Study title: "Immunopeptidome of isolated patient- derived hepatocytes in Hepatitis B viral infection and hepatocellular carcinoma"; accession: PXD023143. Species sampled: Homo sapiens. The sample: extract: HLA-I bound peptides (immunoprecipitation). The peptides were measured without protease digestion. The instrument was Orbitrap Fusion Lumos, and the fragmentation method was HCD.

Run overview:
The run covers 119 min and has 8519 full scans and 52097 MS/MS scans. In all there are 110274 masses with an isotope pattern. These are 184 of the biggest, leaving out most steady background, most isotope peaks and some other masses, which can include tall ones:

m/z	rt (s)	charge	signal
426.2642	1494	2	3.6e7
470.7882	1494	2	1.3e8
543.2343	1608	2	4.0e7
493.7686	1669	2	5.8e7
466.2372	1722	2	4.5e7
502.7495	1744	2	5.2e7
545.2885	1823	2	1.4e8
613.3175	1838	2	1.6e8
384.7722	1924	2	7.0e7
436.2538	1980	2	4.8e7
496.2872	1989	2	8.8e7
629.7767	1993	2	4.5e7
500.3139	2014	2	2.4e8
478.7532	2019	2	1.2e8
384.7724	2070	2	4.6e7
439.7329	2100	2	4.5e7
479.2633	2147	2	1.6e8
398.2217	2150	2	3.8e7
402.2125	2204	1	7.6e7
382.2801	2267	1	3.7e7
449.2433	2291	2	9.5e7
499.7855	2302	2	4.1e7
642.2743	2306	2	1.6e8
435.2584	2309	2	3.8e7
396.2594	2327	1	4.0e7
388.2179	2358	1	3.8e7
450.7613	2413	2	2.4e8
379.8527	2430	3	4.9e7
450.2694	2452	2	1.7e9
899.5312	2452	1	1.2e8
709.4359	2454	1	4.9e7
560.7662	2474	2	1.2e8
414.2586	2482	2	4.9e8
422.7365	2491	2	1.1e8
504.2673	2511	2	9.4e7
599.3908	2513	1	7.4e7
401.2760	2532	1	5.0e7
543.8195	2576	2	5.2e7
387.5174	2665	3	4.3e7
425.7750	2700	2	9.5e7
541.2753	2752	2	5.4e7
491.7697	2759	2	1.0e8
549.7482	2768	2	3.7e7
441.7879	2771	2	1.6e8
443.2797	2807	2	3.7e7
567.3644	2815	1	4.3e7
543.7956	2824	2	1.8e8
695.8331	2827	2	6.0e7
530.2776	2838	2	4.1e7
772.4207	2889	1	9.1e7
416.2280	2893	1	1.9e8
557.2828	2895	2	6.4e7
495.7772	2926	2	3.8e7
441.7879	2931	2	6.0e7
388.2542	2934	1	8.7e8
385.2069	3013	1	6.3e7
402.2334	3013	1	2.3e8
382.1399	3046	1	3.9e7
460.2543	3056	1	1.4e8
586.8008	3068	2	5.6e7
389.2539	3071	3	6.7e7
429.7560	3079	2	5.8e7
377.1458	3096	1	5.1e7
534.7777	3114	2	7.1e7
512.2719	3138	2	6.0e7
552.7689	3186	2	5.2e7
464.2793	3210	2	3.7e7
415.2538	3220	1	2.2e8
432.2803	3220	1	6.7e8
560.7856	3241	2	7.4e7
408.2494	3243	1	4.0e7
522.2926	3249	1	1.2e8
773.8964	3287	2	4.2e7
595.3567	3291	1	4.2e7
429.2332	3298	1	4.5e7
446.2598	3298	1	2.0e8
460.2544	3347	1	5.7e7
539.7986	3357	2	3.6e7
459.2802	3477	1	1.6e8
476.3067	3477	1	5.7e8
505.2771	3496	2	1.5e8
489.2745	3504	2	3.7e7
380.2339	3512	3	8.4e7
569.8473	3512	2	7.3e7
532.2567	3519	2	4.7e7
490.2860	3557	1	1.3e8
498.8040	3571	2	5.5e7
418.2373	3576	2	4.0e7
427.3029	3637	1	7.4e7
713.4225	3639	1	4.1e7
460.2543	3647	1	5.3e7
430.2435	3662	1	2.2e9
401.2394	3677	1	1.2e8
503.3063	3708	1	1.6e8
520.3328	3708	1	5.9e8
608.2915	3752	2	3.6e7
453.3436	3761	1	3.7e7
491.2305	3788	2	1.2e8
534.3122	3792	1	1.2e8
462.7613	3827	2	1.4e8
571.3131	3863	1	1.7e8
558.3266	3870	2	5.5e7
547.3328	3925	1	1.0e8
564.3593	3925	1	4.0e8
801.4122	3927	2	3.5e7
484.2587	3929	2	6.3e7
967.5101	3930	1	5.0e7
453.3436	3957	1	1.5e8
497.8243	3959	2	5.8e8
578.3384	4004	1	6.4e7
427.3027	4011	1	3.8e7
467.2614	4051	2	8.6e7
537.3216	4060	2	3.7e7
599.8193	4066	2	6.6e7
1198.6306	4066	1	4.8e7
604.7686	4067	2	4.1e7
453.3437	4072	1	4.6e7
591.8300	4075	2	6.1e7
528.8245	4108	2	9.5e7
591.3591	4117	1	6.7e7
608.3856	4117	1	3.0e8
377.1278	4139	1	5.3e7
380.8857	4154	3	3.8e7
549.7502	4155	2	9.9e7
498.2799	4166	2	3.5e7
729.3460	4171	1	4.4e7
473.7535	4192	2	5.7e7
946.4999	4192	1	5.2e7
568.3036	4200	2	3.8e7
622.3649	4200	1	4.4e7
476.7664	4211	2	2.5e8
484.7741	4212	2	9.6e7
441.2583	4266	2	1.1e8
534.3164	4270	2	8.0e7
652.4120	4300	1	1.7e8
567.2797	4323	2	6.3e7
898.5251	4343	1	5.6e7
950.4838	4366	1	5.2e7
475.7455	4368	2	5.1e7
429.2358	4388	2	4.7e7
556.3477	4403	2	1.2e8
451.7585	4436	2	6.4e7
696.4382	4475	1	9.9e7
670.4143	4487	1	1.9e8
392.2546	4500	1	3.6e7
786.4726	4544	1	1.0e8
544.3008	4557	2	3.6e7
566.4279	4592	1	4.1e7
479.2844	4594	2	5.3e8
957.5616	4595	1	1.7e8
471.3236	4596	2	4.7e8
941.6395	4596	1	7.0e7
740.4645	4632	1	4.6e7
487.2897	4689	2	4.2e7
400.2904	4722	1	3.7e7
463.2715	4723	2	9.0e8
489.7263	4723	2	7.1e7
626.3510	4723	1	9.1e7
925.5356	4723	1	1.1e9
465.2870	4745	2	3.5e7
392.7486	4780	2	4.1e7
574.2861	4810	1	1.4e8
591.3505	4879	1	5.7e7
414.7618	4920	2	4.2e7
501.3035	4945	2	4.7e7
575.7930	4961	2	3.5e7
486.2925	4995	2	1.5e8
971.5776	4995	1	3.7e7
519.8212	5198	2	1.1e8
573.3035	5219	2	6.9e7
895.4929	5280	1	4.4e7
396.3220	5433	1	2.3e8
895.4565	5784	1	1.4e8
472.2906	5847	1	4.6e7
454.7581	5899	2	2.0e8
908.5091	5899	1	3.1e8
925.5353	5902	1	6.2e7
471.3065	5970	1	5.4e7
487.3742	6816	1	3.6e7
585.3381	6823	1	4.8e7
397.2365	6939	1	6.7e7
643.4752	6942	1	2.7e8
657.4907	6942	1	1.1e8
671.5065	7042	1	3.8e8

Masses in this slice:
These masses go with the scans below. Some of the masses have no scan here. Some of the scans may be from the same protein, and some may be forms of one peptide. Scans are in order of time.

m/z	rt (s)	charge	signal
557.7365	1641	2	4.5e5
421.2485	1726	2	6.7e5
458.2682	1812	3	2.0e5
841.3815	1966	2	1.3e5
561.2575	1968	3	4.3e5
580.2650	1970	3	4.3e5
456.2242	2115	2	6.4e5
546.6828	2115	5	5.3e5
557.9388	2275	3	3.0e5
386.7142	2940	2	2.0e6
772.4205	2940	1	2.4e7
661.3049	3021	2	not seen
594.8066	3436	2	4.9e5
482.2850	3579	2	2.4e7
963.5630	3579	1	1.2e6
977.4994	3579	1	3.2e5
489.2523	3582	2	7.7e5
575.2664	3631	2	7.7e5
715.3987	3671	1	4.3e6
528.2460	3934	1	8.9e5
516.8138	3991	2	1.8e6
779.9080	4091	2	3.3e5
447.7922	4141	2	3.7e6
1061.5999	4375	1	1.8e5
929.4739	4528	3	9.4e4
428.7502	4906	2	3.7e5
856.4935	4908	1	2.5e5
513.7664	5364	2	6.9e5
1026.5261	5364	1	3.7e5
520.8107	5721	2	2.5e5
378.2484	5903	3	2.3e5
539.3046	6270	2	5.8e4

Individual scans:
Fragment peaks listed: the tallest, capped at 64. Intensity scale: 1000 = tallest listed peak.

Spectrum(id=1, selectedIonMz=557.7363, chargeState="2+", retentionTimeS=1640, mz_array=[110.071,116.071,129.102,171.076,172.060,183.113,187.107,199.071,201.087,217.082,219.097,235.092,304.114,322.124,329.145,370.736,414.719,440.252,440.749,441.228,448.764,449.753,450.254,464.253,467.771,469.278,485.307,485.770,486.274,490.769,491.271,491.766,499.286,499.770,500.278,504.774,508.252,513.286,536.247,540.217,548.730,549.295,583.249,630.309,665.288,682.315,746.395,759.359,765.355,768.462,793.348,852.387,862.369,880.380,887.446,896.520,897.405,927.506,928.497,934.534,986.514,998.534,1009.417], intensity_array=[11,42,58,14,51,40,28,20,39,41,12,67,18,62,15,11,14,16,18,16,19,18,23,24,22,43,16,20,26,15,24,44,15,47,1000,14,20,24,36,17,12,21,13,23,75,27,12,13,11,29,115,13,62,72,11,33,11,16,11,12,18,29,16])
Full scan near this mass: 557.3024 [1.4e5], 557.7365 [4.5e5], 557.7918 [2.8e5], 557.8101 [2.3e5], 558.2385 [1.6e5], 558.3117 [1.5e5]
Fragment matches: y2 +ES (235.092) | y3 +S (322.124) | b5 (536.247) | b6 +E (665.288) | b7 +Q (793.348) | b8 +S (880.380) | b9 +E (1009.417) | y2-18 (217.082) | y3-18 (304.114) | b8-18 (862.369) | a2 (183.113) | a5 (508.252) | a7 (765.355) | a8 (852.387) | precursor-18(2+) (548.730) | imm H (110.071)
Top hit: [Gln->pyro-Glu]-QVSTHEQSES 99%
Source protein: Filaggrin (FLG, P20930), a common contaminant
Apparently also in the isolation window: KVKEPSVQEA, 2+, precursor 557.81. Ions: y2 (219.097) | b4 (485.307) | y6 (630.309) | b7 (768.462) | y8 (887.446) | b8 (896.520) | y9 (986.514)

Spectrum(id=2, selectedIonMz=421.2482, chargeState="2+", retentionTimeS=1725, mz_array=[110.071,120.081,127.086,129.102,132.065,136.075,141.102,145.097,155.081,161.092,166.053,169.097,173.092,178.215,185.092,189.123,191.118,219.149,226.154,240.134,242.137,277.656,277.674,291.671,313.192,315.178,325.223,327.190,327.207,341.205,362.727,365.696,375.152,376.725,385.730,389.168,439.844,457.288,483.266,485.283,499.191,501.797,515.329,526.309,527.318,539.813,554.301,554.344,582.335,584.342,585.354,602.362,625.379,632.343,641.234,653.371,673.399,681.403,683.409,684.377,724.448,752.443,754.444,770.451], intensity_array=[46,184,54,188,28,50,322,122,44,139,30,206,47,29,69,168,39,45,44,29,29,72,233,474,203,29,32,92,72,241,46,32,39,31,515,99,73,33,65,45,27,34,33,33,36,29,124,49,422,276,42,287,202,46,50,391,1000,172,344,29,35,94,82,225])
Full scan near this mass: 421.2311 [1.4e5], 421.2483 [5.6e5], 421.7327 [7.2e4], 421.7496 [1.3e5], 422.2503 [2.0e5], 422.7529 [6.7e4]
Fragment matches: y2 +VA (189.123) | y5 +RAV (515.329) | y6 +S (602.362) | y7 +A (673.399) | y8 +P (770.451) | y8(2+) (385.730) | b2 +AP (169.097) | b3 +A (240.134) | b5 +SR (483.266) | b5(2+) (242.137) | b6 +A (554.301) | b6(2+) (277.656) | b7 +V (653.371) | b7(2+) (327.190) | b8 +V (752.443) | b8(2+) (376.725) | a2 (141.102) | a6 (526.309) | a7 (625.379) | a8 (724.448) | int ASR (315.178) | int PASRAV (582.335)
Top hit: APASRAVVA 99%
Source protein: AT-rich interactive domain-containing protein 2 (ARID2, Q68CP9)

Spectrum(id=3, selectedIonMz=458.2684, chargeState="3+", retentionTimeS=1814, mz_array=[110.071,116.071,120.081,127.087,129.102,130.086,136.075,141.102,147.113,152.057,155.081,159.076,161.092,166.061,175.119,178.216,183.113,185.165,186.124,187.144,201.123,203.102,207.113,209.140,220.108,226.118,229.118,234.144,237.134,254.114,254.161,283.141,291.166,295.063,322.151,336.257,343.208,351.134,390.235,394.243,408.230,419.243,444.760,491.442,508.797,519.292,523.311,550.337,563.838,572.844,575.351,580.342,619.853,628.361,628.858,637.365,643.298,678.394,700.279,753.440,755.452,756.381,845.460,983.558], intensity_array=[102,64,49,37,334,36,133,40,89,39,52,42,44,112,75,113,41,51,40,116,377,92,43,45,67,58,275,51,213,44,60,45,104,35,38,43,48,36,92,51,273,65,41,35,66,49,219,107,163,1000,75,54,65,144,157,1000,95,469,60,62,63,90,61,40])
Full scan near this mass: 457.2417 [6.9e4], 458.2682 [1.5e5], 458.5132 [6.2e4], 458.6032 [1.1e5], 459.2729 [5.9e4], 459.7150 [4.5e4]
Fragment matches: y1 +K (147.113) | y2 +S (234.144) | y3 +G (291.166) | y4 +V (390.235) | y6 +GK (575.351) | y10(2+) (523.311) | y11(2+) +V (572.844) | y12(2+) +E (637.365) | b2 +VE (229.118) | b9 (983.558) | y1-18 (129.102) | y1-17 (130.086) | y11-18(2+) (563.838) | y12-18(2+) (628.361) | a2 (201.123) | int GK (186.124) | int VSR (343.208) | y12-18(2+) M+1 (628.858)
Top hit: VEVSRNLGKVGSK 99%
Source protein: Albumin (ALB, P02768)

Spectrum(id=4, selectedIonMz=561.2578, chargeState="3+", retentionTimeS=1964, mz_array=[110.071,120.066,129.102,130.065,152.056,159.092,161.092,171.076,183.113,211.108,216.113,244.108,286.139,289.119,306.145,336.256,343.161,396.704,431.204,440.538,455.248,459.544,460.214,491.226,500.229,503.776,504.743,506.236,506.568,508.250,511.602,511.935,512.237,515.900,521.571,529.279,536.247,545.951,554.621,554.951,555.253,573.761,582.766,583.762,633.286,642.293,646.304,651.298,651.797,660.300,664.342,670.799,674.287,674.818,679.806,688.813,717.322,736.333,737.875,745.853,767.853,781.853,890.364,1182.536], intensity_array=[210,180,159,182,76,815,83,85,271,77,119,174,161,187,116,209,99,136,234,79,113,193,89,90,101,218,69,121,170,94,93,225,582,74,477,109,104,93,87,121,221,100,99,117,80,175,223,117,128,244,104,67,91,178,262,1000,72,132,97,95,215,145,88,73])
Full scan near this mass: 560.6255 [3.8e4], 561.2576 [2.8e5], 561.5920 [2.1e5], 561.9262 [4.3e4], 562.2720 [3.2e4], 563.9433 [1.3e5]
Fragment matches: y1 +T (120.066) | y2 +W (306.145) | y4 +HG (500.229) | y6 +SS (674.287) | y8 +SE (890.364) | y10(2+) +KQ (573.761) | y11(2+) +H (642.293) | y13(2+) +ST (736.333) | y13(3+) (491.226) | b2 +[Gln->pyro-Glu]-QV (211.108) | b5 +STH (536.247) | b6 +K (664.342) | b7(2+) +Q (396.704) | b9(2+) +SE (504.743) | b11 +SS (1182.536) | b12(2+) +H (660.300) | b13(2+) +G (688.813) | b14(2+) +W (781.853) | y11-18(2+) (633.286) | b11-18(2+) (582.766) | b12-18(2+) (651.298) | b13-18(2+) (679.806) | a2 (183.113) | a5 (508.250) | precursor-18(3+) (555.253) | int GW-28 (216.113) | int GW (244.108) | imm H (110.071) | imm W (159.092) | b12-18(2+) M+1 (651.797)
Top hit: [Gln->pyro-Glu]-QVSTHKQSESSHGWT 99%
Source protein: Filaggrin (FLG, P20930), a common contaminant

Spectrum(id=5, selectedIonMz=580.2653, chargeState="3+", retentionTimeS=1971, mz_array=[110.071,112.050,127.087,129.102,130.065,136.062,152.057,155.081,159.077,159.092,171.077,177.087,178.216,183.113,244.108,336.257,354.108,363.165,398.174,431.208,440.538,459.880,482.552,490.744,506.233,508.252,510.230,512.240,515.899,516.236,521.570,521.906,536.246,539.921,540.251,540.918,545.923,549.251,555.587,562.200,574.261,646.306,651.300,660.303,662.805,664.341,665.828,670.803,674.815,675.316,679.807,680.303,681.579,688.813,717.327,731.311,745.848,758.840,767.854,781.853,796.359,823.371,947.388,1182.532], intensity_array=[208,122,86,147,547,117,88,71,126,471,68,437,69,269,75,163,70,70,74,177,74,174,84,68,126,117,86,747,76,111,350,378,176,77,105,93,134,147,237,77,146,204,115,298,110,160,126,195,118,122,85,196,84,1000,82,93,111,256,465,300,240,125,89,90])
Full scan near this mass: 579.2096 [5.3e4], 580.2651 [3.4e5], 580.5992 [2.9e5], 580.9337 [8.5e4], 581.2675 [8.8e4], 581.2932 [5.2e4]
Relative to scan 4, this peptide measures about 57.02 Da heavier. Recurring here: scan 4's b5, b6, b11, b12(2+), b13(2+) and b14(2+). Moved by the same mass, divided by the ion's charge: that scan's y1 to 177.087 (y2 here), y2 to 363.165 (y3 here), y6 to 731.311 (y7 here), y8 to 947.388 (y9 here), y11(2+) to 670.803 (y12(2+) here).
Fragment matches: y2 +TG (177.087) | y3 +W (363.165) | y7 (731.311) | y9 +SE (947.388) | y12(2+) +HKQ (670.803) | y14(3+) +ST (510.230) | b5 (536.246) | b6 +K (664.341) | b11 (1182.532) | b12(2+) +H (660.303) | b13(2+) +G (688.813) | b14(2+) +W (781.853) | y2-18 (159.077) | b12-18(2+) (651.300) | b13-18(2+) (679.807) | b13-17(2+) (680.303) | b15-18(2+) (823.371) | a2 (183.113) | a5 (508.252) | precursor-18(3+) (574.261) | int GW (244.108) | imm H (110.071) | imm W (159.092)
Top hit: [Gln->pyro-Glu]-QVSTHKQSESSHGWTG 99%
Source protein: Filaggrin (FLG, P20930), a common contaminant

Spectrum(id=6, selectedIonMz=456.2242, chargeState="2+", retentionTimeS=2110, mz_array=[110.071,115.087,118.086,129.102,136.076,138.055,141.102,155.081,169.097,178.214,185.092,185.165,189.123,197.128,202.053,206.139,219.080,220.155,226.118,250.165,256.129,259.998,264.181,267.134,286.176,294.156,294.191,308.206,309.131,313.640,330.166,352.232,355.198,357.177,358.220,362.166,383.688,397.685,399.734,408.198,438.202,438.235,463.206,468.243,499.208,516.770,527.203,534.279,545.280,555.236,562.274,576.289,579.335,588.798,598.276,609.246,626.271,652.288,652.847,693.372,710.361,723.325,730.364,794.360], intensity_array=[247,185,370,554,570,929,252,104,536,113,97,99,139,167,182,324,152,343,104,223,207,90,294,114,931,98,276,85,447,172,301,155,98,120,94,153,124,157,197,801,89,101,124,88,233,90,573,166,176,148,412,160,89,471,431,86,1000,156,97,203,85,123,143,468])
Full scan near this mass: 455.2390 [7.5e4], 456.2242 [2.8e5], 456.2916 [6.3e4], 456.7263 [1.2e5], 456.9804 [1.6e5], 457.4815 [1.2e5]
Fragment matches: y1 +V (118.086) | y2 +A (189.123) | y3 +P (286.176) | y7 (693.372) | b2 +AM[Oxidation] (219.080) | b5 +NGH (527.203) | b6 +V (626.271) | b6(2+) (313.640) | b7 +P (723.325) | b7(2+) (362.166) | b8 +A (794.360) | b8(2+) (397.685) | b2-64 (155.081) | b5-64 (463.206) | b6-64 (562.274) | b6-17 (609.246) | b8-64 (730.364) | a5 (499.208) | a6 (598.276) | int GHV (294.156) | int NGH (309.131) | int NGHV (408.198) | imm H (110.071)
Top hit: AM[Oxidation]NGHVPAV 99%
Source protein: Ankyrin repeat and KH domain-containing protein 1 (ANKHD1, Q8IWZ3)

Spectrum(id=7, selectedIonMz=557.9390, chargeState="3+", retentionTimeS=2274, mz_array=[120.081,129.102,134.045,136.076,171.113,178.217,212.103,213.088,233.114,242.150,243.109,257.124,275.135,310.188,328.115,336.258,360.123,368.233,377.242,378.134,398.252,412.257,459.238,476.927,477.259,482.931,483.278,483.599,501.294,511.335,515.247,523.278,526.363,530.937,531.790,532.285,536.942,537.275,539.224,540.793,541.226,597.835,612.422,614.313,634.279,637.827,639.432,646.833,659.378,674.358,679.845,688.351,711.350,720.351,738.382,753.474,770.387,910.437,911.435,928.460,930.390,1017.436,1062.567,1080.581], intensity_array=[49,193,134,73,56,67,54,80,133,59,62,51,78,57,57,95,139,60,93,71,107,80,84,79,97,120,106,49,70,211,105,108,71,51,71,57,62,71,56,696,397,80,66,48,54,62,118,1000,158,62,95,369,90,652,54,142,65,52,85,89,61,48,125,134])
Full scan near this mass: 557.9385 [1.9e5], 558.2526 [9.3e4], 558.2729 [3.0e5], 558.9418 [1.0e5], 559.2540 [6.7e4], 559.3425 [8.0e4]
Fragment matches: y1 +D (134.045) | y2 +V (233.114) | b3 +RQI (398.252) | b4 +L (511.335) | b5 +K (639.432) | b6 +N (753.474) | b6(2+) (377.242) | b8(2+) +PD (483.278) | b9 +D (1080.581) | b9(2+) (540.793) | b11(2+) +PD (646.833) | b12(2+) +M[Oxidation] (720.351) | b6-18(2+) (368.233) | b9-18 (1062.567) | b9-18(2+) (531.790) | b9-17(2+) (532.285) | b11-18(2+) (637.827) | b12-18(2+) (711.350) | int NP (212.103) | int PD (213.088) | int QI (242.150) | int PDD (328.115) | int PDM[Oxidation] (360.123)
Top hit: RQILKNPDDPDM[Oxidation]VD 99%
Source protein: Filaggrin (FLG, P20930), a common contaminant

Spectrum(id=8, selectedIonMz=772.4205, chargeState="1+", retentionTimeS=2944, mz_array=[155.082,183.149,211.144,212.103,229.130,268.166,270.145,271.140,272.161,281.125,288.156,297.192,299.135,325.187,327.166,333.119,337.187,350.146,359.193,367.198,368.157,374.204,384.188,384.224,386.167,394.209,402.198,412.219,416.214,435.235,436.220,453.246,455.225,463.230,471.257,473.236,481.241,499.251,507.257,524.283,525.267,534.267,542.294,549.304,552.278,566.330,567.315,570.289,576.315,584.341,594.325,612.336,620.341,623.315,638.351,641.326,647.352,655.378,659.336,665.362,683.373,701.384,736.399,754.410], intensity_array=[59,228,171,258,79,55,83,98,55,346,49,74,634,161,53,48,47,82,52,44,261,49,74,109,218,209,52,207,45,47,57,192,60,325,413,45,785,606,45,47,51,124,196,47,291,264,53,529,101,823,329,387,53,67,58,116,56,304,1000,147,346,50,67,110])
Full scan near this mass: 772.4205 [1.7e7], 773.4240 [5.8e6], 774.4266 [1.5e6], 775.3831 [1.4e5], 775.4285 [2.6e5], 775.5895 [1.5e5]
Fragment matches: y8 (659.336) | b2 +LP (211.144) | b3 +G (268.166) | b4 +G (325.187) | b5 +S (412.219) | b6 +S (499.251) | b7 +L (612.336) | b8 +A (683.373) | y8-18 (641.326) | b5-18 (394.209) | b6-18 (481.241) | b7-18 (594.325) | b8-18 (665.362) | a2 (183.149) | a4 (297.192) | a5 (384.224) | a6 (471.257) | a7 (584.341) | a8 (655.378) | precursor-18 (754.410) | int PG (155.082) | int PGG (212.103) | int SSL-18 (270.145) | int SLA (272.161) | int SSL (288.156) | int PGGS (299.135) | int SSLA (359.193) | int PGGSS (386.167)
Top hit: LPGGSSLAA 85% or PGGSSLAAL 15%
Source protein: HLA class II histocompatibility antigen, DR beta 3 chain (HLA-DRB3, P79483)

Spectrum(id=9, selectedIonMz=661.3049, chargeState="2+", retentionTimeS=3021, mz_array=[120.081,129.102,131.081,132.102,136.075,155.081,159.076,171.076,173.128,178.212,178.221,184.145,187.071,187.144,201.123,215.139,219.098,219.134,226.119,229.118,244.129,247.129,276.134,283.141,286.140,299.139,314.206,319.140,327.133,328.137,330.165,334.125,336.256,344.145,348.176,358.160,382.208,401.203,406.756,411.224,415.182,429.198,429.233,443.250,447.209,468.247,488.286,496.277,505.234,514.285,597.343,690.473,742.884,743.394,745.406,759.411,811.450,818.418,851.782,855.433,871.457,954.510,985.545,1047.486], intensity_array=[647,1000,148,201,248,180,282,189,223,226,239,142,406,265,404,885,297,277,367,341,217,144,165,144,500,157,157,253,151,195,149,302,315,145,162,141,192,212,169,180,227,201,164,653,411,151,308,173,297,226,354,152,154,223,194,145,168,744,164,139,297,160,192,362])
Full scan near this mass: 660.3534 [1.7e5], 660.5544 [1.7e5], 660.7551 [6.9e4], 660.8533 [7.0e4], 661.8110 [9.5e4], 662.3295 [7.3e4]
Fragment matches: nothing assigned
Top hit: unidentified

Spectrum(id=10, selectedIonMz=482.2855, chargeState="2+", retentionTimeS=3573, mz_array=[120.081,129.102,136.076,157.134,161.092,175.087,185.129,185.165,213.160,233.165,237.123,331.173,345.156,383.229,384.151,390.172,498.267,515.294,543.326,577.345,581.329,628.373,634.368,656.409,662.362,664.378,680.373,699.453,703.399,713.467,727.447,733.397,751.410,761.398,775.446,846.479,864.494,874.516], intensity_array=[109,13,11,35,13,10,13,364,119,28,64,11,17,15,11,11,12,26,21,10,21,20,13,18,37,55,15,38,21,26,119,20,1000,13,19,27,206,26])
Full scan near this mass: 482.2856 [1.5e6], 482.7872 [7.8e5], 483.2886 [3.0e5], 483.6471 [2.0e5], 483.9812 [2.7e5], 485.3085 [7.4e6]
Fragment matches: y2 +FA (237.123) | y5 +RLA (577.345) | y6 +S (664.378) | y7 +S (751.410) | y8 +L (864.494) | b2 +VL (213.160) | b5 +SSR (543.326) | b6 +L (656.409) | b7 +A (727.447) | b8 +F (874.516) | y7-18 (733.397) | y8-18 (846.479) | a2 (185.165) | a7 (699.453) | int LA-28 (157.134) | int LA (185.129) | int SSR (331.173) | imm F (120.081)
Top hit: VLSSRLAFA 99%
Source protein: HLA class II histocompatibility antigen, DR beta 3 chain (HLA-DRB3, P79483)

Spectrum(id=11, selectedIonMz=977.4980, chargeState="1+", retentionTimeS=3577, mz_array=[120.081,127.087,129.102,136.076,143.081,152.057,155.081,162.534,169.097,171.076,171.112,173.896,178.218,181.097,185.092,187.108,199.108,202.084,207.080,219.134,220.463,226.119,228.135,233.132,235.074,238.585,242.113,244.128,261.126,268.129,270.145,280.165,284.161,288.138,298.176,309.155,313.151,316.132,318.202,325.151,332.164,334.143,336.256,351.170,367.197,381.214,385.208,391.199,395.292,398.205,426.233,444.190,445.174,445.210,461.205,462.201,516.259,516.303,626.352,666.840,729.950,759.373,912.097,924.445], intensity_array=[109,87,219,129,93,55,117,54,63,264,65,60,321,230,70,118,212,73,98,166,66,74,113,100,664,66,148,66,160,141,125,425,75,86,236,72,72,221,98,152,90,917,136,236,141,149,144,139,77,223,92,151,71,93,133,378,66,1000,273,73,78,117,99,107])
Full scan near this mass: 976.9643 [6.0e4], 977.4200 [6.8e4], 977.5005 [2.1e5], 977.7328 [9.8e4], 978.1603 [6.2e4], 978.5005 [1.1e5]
Fragment matches: y2 +SL (219.134) | y3 +V (318.202) | y5 +PT (516.303) | b2 +M[Oxidation]S (235.074) | b3 +V (334.143) | b4 +Q (462.201) | b7 +PTV (759.373) | y6-18 (626.352) | b2-64 (171.076) | b3-64 (270.145) | b4-64 (398.205) | b4-18 (444.190) | b4-17 (445.174) | a2 (207.080) | int PTV-18 (280.165) | int PTV (298.176) | int PTVS (385.208) | int VQPT (426.233)
Top hit: M[Oxidation]SVQPTVSL 99%
Source protein: Nucleophosmin (NPM1, P06748)

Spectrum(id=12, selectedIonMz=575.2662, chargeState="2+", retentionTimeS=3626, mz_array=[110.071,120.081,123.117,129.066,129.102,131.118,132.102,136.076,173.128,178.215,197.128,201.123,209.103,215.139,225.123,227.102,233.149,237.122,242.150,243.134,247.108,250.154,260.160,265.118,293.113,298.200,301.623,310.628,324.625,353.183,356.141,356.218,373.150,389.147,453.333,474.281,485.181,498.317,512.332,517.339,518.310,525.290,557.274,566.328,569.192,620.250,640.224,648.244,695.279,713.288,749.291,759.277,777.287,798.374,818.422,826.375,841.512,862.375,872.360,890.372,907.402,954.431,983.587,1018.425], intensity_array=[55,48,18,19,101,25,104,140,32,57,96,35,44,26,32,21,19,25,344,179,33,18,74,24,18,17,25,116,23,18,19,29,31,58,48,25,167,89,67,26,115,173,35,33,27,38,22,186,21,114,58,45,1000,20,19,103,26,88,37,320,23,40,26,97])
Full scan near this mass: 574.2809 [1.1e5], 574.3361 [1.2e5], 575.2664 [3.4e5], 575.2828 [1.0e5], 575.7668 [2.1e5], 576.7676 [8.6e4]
Fragment matches: y1 +I (132.102) | y2 +Q (260.160) | b2 +HA (209.103) | b3 +M[Oxidation] (356.141) | b4 +E (485.181) | b5 +Y (648.244) | b5(2+) (324.625) | b6 +E (777.287) | b6(2+) (389.147) | b7 +L (890.372) | b8 +Q (1018.425) | y2-18 (242.150) | y2-17 (243.134) | y3-17 (356.218) | b6-64 (713.288) | b6-18 (759.277) | b7-64 (826.375) | b7-18 (872.360) | b8-64 (954.431) | a5 (620.250) | a6 (749.291) | a7 (862.375) | int EY-28 (265.118) | int EY (293.113) | int M[Oxidation]EYE (569.192) | imm H (110.071) | imm Y (136.076)
Top hit: HAM[Oxidation]EYELQI 99%
Source protein: Phosphorylase b kinase regulatory subunit beta (PHKB, Q93100)

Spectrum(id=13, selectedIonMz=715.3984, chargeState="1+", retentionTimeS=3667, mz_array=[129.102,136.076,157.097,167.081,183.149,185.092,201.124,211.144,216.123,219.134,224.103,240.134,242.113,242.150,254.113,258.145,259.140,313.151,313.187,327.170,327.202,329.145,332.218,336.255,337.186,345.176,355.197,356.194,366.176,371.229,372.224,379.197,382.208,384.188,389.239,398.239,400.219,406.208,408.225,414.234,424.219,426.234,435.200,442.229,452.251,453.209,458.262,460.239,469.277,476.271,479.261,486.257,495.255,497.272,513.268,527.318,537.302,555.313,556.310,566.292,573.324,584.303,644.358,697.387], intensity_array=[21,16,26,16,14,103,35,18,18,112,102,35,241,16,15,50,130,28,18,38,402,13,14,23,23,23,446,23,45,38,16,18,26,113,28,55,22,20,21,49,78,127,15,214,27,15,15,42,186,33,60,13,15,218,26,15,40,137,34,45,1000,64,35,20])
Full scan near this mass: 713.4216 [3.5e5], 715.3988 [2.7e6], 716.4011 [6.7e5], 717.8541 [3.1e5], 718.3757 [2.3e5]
Fragment matches: y2 +SL (219.134) | y3 +L (332.218) | y4 +G (389.239) | y5 +S (476.271) | y6 +P (573.324) | y7 +A (644.358) | b3 +AAP (240.134) | b4 +S (327.170) | b5 +G (384.188) | b6 +L (497.272) | b7 +S (584.303) | y2-18 (201.124) | y4-18 (371.229) | y5-18 (458.262) | y6-18 (555.313) | b5-18 (366.176) | b6-18 (479.261) | b7-18 (566.292) | a5 (356.194) | a6 (469.277) | a7 (556.310) | precursor-18 (697.387) | int PS-28 (157.097) | int PS-18 (167.081) | int PS (185.092) | int PSG-18 (224.103) | int PSG (242.113) | int SGL (258.145) | int APSG (313.151) | int SGLS (345.176) | int PSGL (355.197) | int PSGLS (442.229)
Top hit: AAPSGLSL 99%
Source protein: Phosphatidylinositol 3,4,5-trisphosphate-dependent Rac exchanger 2 protein (PREX2, Q70Z35)

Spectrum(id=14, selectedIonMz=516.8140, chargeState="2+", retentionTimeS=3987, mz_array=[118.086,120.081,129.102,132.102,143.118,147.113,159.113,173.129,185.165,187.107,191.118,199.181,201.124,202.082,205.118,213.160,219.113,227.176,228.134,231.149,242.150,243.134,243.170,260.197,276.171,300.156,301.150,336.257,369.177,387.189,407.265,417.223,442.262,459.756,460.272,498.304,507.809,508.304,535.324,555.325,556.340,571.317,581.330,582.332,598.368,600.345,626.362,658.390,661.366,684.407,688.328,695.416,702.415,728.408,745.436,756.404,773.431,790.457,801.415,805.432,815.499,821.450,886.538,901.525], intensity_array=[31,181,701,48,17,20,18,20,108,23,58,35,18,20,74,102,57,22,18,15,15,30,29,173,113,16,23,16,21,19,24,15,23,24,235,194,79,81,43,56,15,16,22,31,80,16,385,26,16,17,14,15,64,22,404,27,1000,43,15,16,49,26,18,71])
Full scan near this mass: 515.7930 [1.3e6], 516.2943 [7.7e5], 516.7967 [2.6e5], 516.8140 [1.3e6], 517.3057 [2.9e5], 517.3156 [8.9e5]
Fragment matches: y1 +I (132.102) | y2 +K (260.197) | y3 +F (407.265) | y4 +Q (535.324) | y7(2+) +VRE (460.272) | b2 +IV (213.160) | b4 +RE (498.304) | b5 +Q (626.362) | b6 +F (773.431) | b7 +K (901.525) | y2-17 (243.170) | b6-17 (756.404) | b7-18(2+) (442.262) | a2 (185.165) | a5 (598.368) | a6 (745.436) | precursor-18(2+) (507.809) | precursor-17(2+) (508.304) | int FK (276.171) | imm F (120.081)
Top hit: IVREQFKI 75% or RLLDGAFKL 15%
Apparently also in the isolation window: FAISKNIQL, 2+, precursor 517.31. Ions: b2 (219.113) | b6 (661.366) | y6 (702.415) | y7 (815.499) | y8 (886.538)

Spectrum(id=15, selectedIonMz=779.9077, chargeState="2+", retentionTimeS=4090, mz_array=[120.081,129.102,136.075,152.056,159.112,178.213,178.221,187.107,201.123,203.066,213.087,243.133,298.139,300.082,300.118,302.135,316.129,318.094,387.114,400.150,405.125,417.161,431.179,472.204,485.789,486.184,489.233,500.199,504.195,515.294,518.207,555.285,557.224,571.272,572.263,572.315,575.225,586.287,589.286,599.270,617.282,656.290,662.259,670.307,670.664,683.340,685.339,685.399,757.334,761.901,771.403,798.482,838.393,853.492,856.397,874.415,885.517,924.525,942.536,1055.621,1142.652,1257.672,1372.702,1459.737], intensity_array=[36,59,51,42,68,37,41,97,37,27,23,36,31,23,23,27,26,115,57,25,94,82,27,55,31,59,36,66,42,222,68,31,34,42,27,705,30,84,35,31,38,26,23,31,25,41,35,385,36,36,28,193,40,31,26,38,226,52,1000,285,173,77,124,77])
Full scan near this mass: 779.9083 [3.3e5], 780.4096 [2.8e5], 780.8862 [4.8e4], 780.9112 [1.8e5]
Fragment matches: y5 (515.294) | y6 +G (572.315) | y7 +L (685.399) | y8 +L (798.482) | y9 +S (885.517) | y10 +G (942.536) | y11 +L (1055.621) | y12 +S (1142.652) | y13 +D (1257.672) | y14 +D (1372.702) | y15 +S (1459.737) | b2 +VS (187.107) | b3 +D (302.135) | b4 +D (417.161) | b5 +S (504.195) | b6 +L (617.282) | b9 +GSL (874.415) | y6-17 (555.285) | y10-18 (924.525) | b5-18 (486.184) | b6-18 (599.270) | b7-18 (656.290) | b9-18 (856.397) | a2 (159.112) | a6 (589.286) | int SL (201.123) | int SD (203.066) | int SDD-18 (300.082) | int SDD (318.094) | int SDDS (405.125) | int DDSL (431.179)
Top hit: VSDDSLGSLLGPRTAA 99%
Source protein: Disintegrin and metalloproteinase domain-containing protein 8 (ADAM8, P78325)

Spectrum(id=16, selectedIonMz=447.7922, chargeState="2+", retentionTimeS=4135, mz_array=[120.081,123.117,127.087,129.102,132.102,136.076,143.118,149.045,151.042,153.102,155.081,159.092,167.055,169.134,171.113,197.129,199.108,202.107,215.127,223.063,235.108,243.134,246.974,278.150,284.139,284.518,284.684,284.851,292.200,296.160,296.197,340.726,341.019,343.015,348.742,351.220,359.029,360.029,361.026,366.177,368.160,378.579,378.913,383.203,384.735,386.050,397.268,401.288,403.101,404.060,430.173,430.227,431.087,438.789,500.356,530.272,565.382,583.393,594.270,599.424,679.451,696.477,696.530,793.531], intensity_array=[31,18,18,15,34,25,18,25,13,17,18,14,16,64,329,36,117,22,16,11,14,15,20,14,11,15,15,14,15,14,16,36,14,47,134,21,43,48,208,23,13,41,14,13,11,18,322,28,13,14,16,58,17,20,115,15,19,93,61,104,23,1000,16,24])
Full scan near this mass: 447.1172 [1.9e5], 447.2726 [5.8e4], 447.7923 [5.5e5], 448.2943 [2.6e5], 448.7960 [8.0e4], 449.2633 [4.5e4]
Fragment matches: y1 +L (132.102) | y3 +LR (401.288) | y4 +V (500.356) | y5 +V (599.424) | y6 +P (696.477) | y6(2+) (348.742) | y7 +P (793.531) | y7(2+) (397.268) | b2 +TP (199.108) | b3 +P (296.160) | y6-17 (679.451) | b3-18 (278.150) | a2 (171.113) | precursor-18(2+) (438.789) | int PV-28 (169.134) | int PV (197.129) | int PVV (296.197) | int PVVLR (565.382)
Top hit: TPPVVLRL 99%
Source protein: Nucleophosmin (NPM1, P06748)

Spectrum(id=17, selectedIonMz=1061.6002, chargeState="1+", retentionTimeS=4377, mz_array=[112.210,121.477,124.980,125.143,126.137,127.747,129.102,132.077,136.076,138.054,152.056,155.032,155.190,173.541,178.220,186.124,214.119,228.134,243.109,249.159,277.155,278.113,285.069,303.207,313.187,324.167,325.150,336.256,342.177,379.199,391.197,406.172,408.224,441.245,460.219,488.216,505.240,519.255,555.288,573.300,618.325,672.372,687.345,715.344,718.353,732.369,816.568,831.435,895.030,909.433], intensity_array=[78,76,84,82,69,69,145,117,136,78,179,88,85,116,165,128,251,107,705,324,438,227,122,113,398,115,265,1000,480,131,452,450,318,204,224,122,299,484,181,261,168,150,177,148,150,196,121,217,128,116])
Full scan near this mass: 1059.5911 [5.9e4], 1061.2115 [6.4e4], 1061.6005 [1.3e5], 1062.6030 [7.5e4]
Fragment matches: b2 +IY (277.155) | b3 +N (391.197) | b4 +Q (519.255) | b5 +V (618.325) | b6 +N (732.369) | b7 +V (831.435) | b6-17 (715.344) | a2 (249.159) | int VNV (313.187) | int NQV (342.177) | int YNQ (406.172) | int QVNV (441.245) | int YNQV (505.240) | imm Y (136.076)
Top hit: IYNQVNVVL 98%
Source protein: CYFIP-related Rac1 interactor B (CYRIB, Q9NUQ9)

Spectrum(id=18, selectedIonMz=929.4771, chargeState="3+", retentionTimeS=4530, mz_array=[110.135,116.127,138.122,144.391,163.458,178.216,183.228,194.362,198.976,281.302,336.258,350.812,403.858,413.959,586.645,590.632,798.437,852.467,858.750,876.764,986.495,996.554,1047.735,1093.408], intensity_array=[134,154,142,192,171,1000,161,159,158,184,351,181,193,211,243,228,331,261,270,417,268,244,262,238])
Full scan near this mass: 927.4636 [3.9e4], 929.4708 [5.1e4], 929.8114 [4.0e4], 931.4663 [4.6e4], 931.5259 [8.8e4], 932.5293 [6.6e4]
Fragment matches: nothing assigned
Top hit: no reliable match

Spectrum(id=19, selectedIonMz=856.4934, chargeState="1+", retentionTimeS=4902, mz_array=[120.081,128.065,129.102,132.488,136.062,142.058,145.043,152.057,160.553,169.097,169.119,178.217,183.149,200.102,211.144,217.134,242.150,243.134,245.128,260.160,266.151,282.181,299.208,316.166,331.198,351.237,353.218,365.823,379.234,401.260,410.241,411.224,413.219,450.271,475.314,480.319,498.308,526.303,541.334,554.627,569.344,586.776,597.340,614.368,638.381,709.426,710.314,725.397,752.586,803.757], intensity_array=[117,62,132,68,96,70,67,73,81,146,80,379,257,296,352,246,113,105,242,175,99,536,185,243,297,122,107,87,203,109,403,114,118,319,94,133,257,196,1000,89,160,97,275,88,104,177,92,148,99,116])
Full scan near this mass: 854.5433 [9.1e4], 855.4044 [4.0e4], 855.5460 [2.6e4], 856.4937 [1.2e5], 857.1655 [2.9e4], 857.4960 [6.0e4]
Fragment matches: y2 +QI (260.160) | y3 +A (331.198) | y5 +PL (541.334) | y7 +PA (709.426) | b2 +FP (245.128) | b3 +A (316.166) | b4 +P (413.219) | b5 +L (526.303) | b6 +A (597.340) | b7 +Q (725.397) | y2-18 (242.150) | a2 (217.134) | a5 (498.308) | a6 (569.344) | int PAP (266.151) | int APL (282.181) | int APLA (353.218) | int PAPL (379.234) | int PLAQ (410.241) | int PAPLA (450.271) | imm F (120.081)
Top hit: FPAPLAQI 99%
Source protein: RING finger protein 214 (RNF214, Q8ND24)

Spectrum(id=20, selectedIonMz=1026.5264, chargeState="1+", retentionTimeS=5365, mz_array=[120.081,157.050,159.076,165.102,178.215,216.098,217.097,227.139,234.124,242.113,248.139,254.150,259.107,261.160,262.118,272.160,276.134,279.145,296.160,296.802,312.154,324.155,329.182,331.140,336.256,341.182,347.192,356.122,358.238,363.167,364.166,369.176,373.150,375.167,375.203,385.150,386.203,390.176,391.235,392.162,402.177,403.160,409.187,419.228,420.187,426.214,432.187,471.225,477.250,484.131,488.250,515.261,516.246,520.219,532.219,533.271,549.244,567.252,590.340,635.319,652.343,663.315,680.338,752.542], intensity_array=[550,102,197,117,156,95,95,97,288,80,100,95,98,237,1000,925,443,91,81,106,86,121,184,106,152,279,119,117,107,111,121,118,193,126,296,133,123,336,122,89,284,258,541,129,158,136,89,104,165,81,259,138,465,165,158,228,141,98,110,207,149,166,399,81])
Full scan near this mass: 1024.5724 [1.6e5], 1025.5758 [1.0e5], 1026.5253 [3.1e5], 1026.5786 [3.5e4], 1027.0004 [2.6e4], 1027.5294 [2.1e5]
Fragment matches: y3 +QSL (347.192) | b2 +SA (159.076) | b3 +I (272.160) | b4 +F (419.228) | b5 +N (533.271) | b6 +F (680.338) | y3-18 (329.182) | b5-18 (515.261) | b5-17 (516.246) | b6-17 (663.315) | a4 (391.235) | a6 (652.343) | int FQS (363.167) | int IFN (375.203) | int NFQ (390.176) | int FNF (409.187) | imm F (120.081)
Top hit: SAIFNFQSL 98%
Source protein: Protein kish-A (TMEM167A, Q8TBQ9)

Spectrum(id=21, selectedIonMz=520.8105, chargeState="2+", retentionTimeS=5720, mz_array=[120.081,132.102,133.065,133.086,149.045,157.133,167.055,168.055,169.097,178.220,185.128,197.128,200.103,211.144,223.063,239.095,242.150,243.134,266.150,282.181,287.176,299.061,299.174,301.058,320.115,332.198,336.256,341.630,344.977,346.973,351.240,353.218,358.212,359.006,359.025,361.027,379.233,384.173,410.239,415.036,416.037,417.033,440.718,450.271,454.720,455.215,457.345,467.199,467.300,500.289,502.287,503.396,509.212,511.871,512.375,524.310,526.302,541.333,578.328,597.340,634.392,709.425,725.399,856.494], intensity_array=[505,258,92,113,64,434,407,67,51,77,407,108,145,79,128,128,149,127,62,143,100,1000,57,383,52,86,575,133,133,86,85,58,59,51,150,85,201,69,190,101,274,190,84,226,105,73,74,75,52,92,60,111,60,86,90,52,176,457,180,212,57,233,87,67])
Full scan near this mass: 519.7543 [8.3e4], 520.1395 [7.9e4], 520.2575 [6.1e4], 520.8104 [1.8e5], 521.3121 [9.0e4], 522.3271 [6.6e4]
Relative to scan 19, the neutral mass is about 184.12 Da heavier. Recurring here: that scan's y5 and y7. Shifted by that mass: that scan's b3 to 500.289 (b5 here), b4 to 597.340 (b6 here).
Fragment matches: y1 +I (132.102) | y5 (541.333) | y7 +PA (709.425) | y8 +F (856.494) | b2 +AL (185.128) | b3 +F (332.198) | b5 +PA (500.289) | b6 +P (597.340) | y2-18 (242.150) | y2-17 (243.134) | y5-17 (524.310) | a2 (157.133) | int PAP (266.150) | int APL (282.181) | int APLA (353.218) | int LFP (358.212) | int PAPL (379.233) | int PLAQ (410.239) | int PAPLA (450.271) | int PAPLAQ (578.328) | imm F (120.081)
Top hit: ALFPAPLAQI 99%
Source protein: RING finger protein 214 (RNF214, Q8ND24)

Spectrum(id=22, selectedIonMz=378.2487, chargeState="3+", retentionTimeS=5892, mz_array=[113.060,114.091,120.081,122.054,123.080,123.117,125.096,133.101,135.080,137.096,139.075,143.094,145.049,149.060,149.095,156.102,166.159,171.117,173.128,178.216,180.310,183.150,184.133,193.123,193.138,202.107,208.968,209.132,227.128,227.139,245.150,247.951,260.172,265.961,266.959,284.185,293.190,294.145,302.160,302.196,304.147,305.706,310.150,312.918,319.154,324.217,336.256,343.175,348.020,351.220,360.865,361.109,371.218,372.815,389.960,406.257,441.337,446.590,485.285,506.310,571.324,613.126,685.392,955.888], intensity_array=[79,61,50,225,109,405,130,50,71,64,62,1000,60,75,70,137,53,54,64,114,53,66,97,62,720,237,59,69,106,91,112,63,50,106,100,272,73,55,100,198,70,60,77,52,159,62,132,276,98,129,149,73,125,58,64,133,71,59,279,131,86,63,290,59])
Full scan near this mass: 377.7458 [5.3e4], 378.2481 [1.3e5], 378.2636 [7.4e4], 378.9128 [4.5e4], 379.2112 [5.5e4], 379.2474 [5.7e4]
Fragment matches: nothing assigned
Top hit: no confident match

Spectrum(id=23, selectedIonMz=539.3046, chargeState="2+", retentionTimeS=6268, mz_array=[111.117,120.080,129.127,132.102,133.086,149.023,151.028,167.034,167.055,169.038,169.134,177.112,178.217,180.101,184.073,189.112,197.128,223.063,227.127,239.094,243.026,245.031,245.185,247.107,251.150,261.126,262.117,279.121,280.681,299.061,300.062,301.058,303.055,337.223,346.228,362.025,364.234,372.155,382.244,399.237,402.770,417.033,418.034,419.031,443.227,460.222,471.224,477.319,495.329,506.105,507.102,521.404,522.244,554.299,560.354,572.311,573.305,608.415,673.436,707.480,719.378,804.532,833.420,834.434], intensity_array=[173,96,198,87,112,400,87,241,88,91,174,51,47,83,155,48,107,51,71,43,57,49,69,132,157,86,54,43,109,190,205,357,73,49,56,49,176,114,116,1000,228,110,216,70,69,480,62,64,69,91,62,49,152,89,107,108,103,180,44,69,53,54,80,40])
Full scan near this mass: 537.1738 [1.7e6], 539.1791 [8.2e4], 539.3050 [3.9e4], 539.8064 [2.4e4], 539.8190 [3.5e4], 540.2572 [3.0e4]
Fragment matches: y1 +I (132.102) | y2 +L (245.185) | b2 +IM[Oxidation] (261.126) | b5 +PTI (572.311) | b6 +F (719.378) | b7 +N (833.420) | b2-64 (197.128) | b5-18 (554.299) | imm F (120.080)
Top hit: IM[Oxidation]PTIFNLI 80%
Source protein: CLIP-associating protein 1 (CLASP1, Q7Z460), if the peptide is right

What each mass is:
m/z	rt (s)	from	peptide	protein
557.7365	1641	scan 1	[Gln->pyro-Glu]-QVSTHEQSES	FLG, a contaminant
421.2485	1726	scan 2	APASRAVVA	ARID2
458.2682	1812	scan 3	VEVSRNLGKVGSK	ALB
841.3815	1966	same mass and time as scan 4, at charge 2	[Gln->pyro-Glu]-QVSTHKQSESSHGWT	FLG, a contaminant
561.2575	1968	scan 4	[Gln->pyro-Glu]-QVSTHKQSESSHGWT	FLG, a contaminant
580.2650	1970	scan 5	[Gln->pyro-Glu]-QVSTHKQSESSHGWTG	FLG, a contaminant
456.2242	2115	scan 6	AM[Oxidation]NGHVPAV	ANKHD1
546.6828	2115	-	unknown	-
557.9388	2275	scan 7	RQILKNPDDPDM[Oxidation]VD	FLG, a contaminant
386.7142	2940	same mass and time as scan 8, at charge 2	LPGGSSLAA	HLA-DRB3
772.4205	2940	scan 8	LPGGSSLAA	HLA-DRB3
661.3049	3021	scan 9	unknown	-
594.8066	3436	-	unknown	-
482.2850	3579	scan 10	VLSSRLAFA	HLA-DRB3
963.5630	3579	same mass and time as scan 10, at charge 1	VLSSRLAFA	HLA-DRB3
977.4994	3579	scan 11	M[Oxidation]SVQPTVSL	NPM1
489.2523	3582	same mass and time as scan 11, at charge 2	M[Oxidation]SVQPTVSL	NPM1
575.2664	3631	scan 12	HAM[Oxidation]EYELQI	PHKB
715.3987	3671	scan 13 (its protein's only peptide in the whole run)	AAPSGLSL	PREX2 (rests on one peptide)
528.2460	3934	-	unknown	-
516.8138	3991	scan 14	IVREQFKI (uncertain)	-
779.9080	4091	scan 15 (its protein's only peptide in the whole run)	VSDDSLGSLLGPRTAA	ADAM8 (rests on one peptide)
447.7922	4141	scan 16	TPPVVLRL	NPM1
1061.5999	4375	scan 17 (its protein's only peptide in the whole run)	IYNQVNVVL	CYRIB (rests on one peptide)
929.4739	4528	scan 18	unknown	-
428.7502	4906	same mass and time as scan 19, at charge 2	FPAPLAQI	RNF214
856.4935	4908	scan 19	FPAPLAQI	RNF214
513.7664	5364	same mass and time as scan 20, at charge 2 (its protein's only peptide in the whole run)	SAIFNFQSL	TMEM167A (rests on one peptide)
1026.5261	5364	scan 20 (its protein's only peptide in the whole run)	SAIFNFQSL	TMEM167A (rests on one peptide)
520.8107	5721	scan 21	ALFPAPLAQI	RNF214
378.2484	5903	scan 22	unknown	-
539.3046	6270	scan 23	IM[Oxidation]PTIFNLI (uncertain)	CLASP1, if the peptide is right

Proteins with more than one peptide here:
- Scans 1, 4, 5 and 7: 4 peptides of Filaggrin (FLG, P20930), a common contaminant. These scans cover residues 42-55, 796-811 and 1120-1129 of its 4061 residues.
- Scans 8 and 10: 2 peptides of HLA class II histocompatibility antigen, DR beta 3 chain (HLA-DRB3, P79483). These scans cover residues 6-14 and 21-29 of its 266 residues.
- Scans 11 and 16: 2 peptides of Nucleophosmin (NPM1, P06748). These scans cover residues 81-89 and 95-102 of its 294 residues.
- Scans 19 and 21: 2 peptides of RING finger protein 214 (RNF214, Q8ND24). These scans cover residues 622-631 of its 703 residues.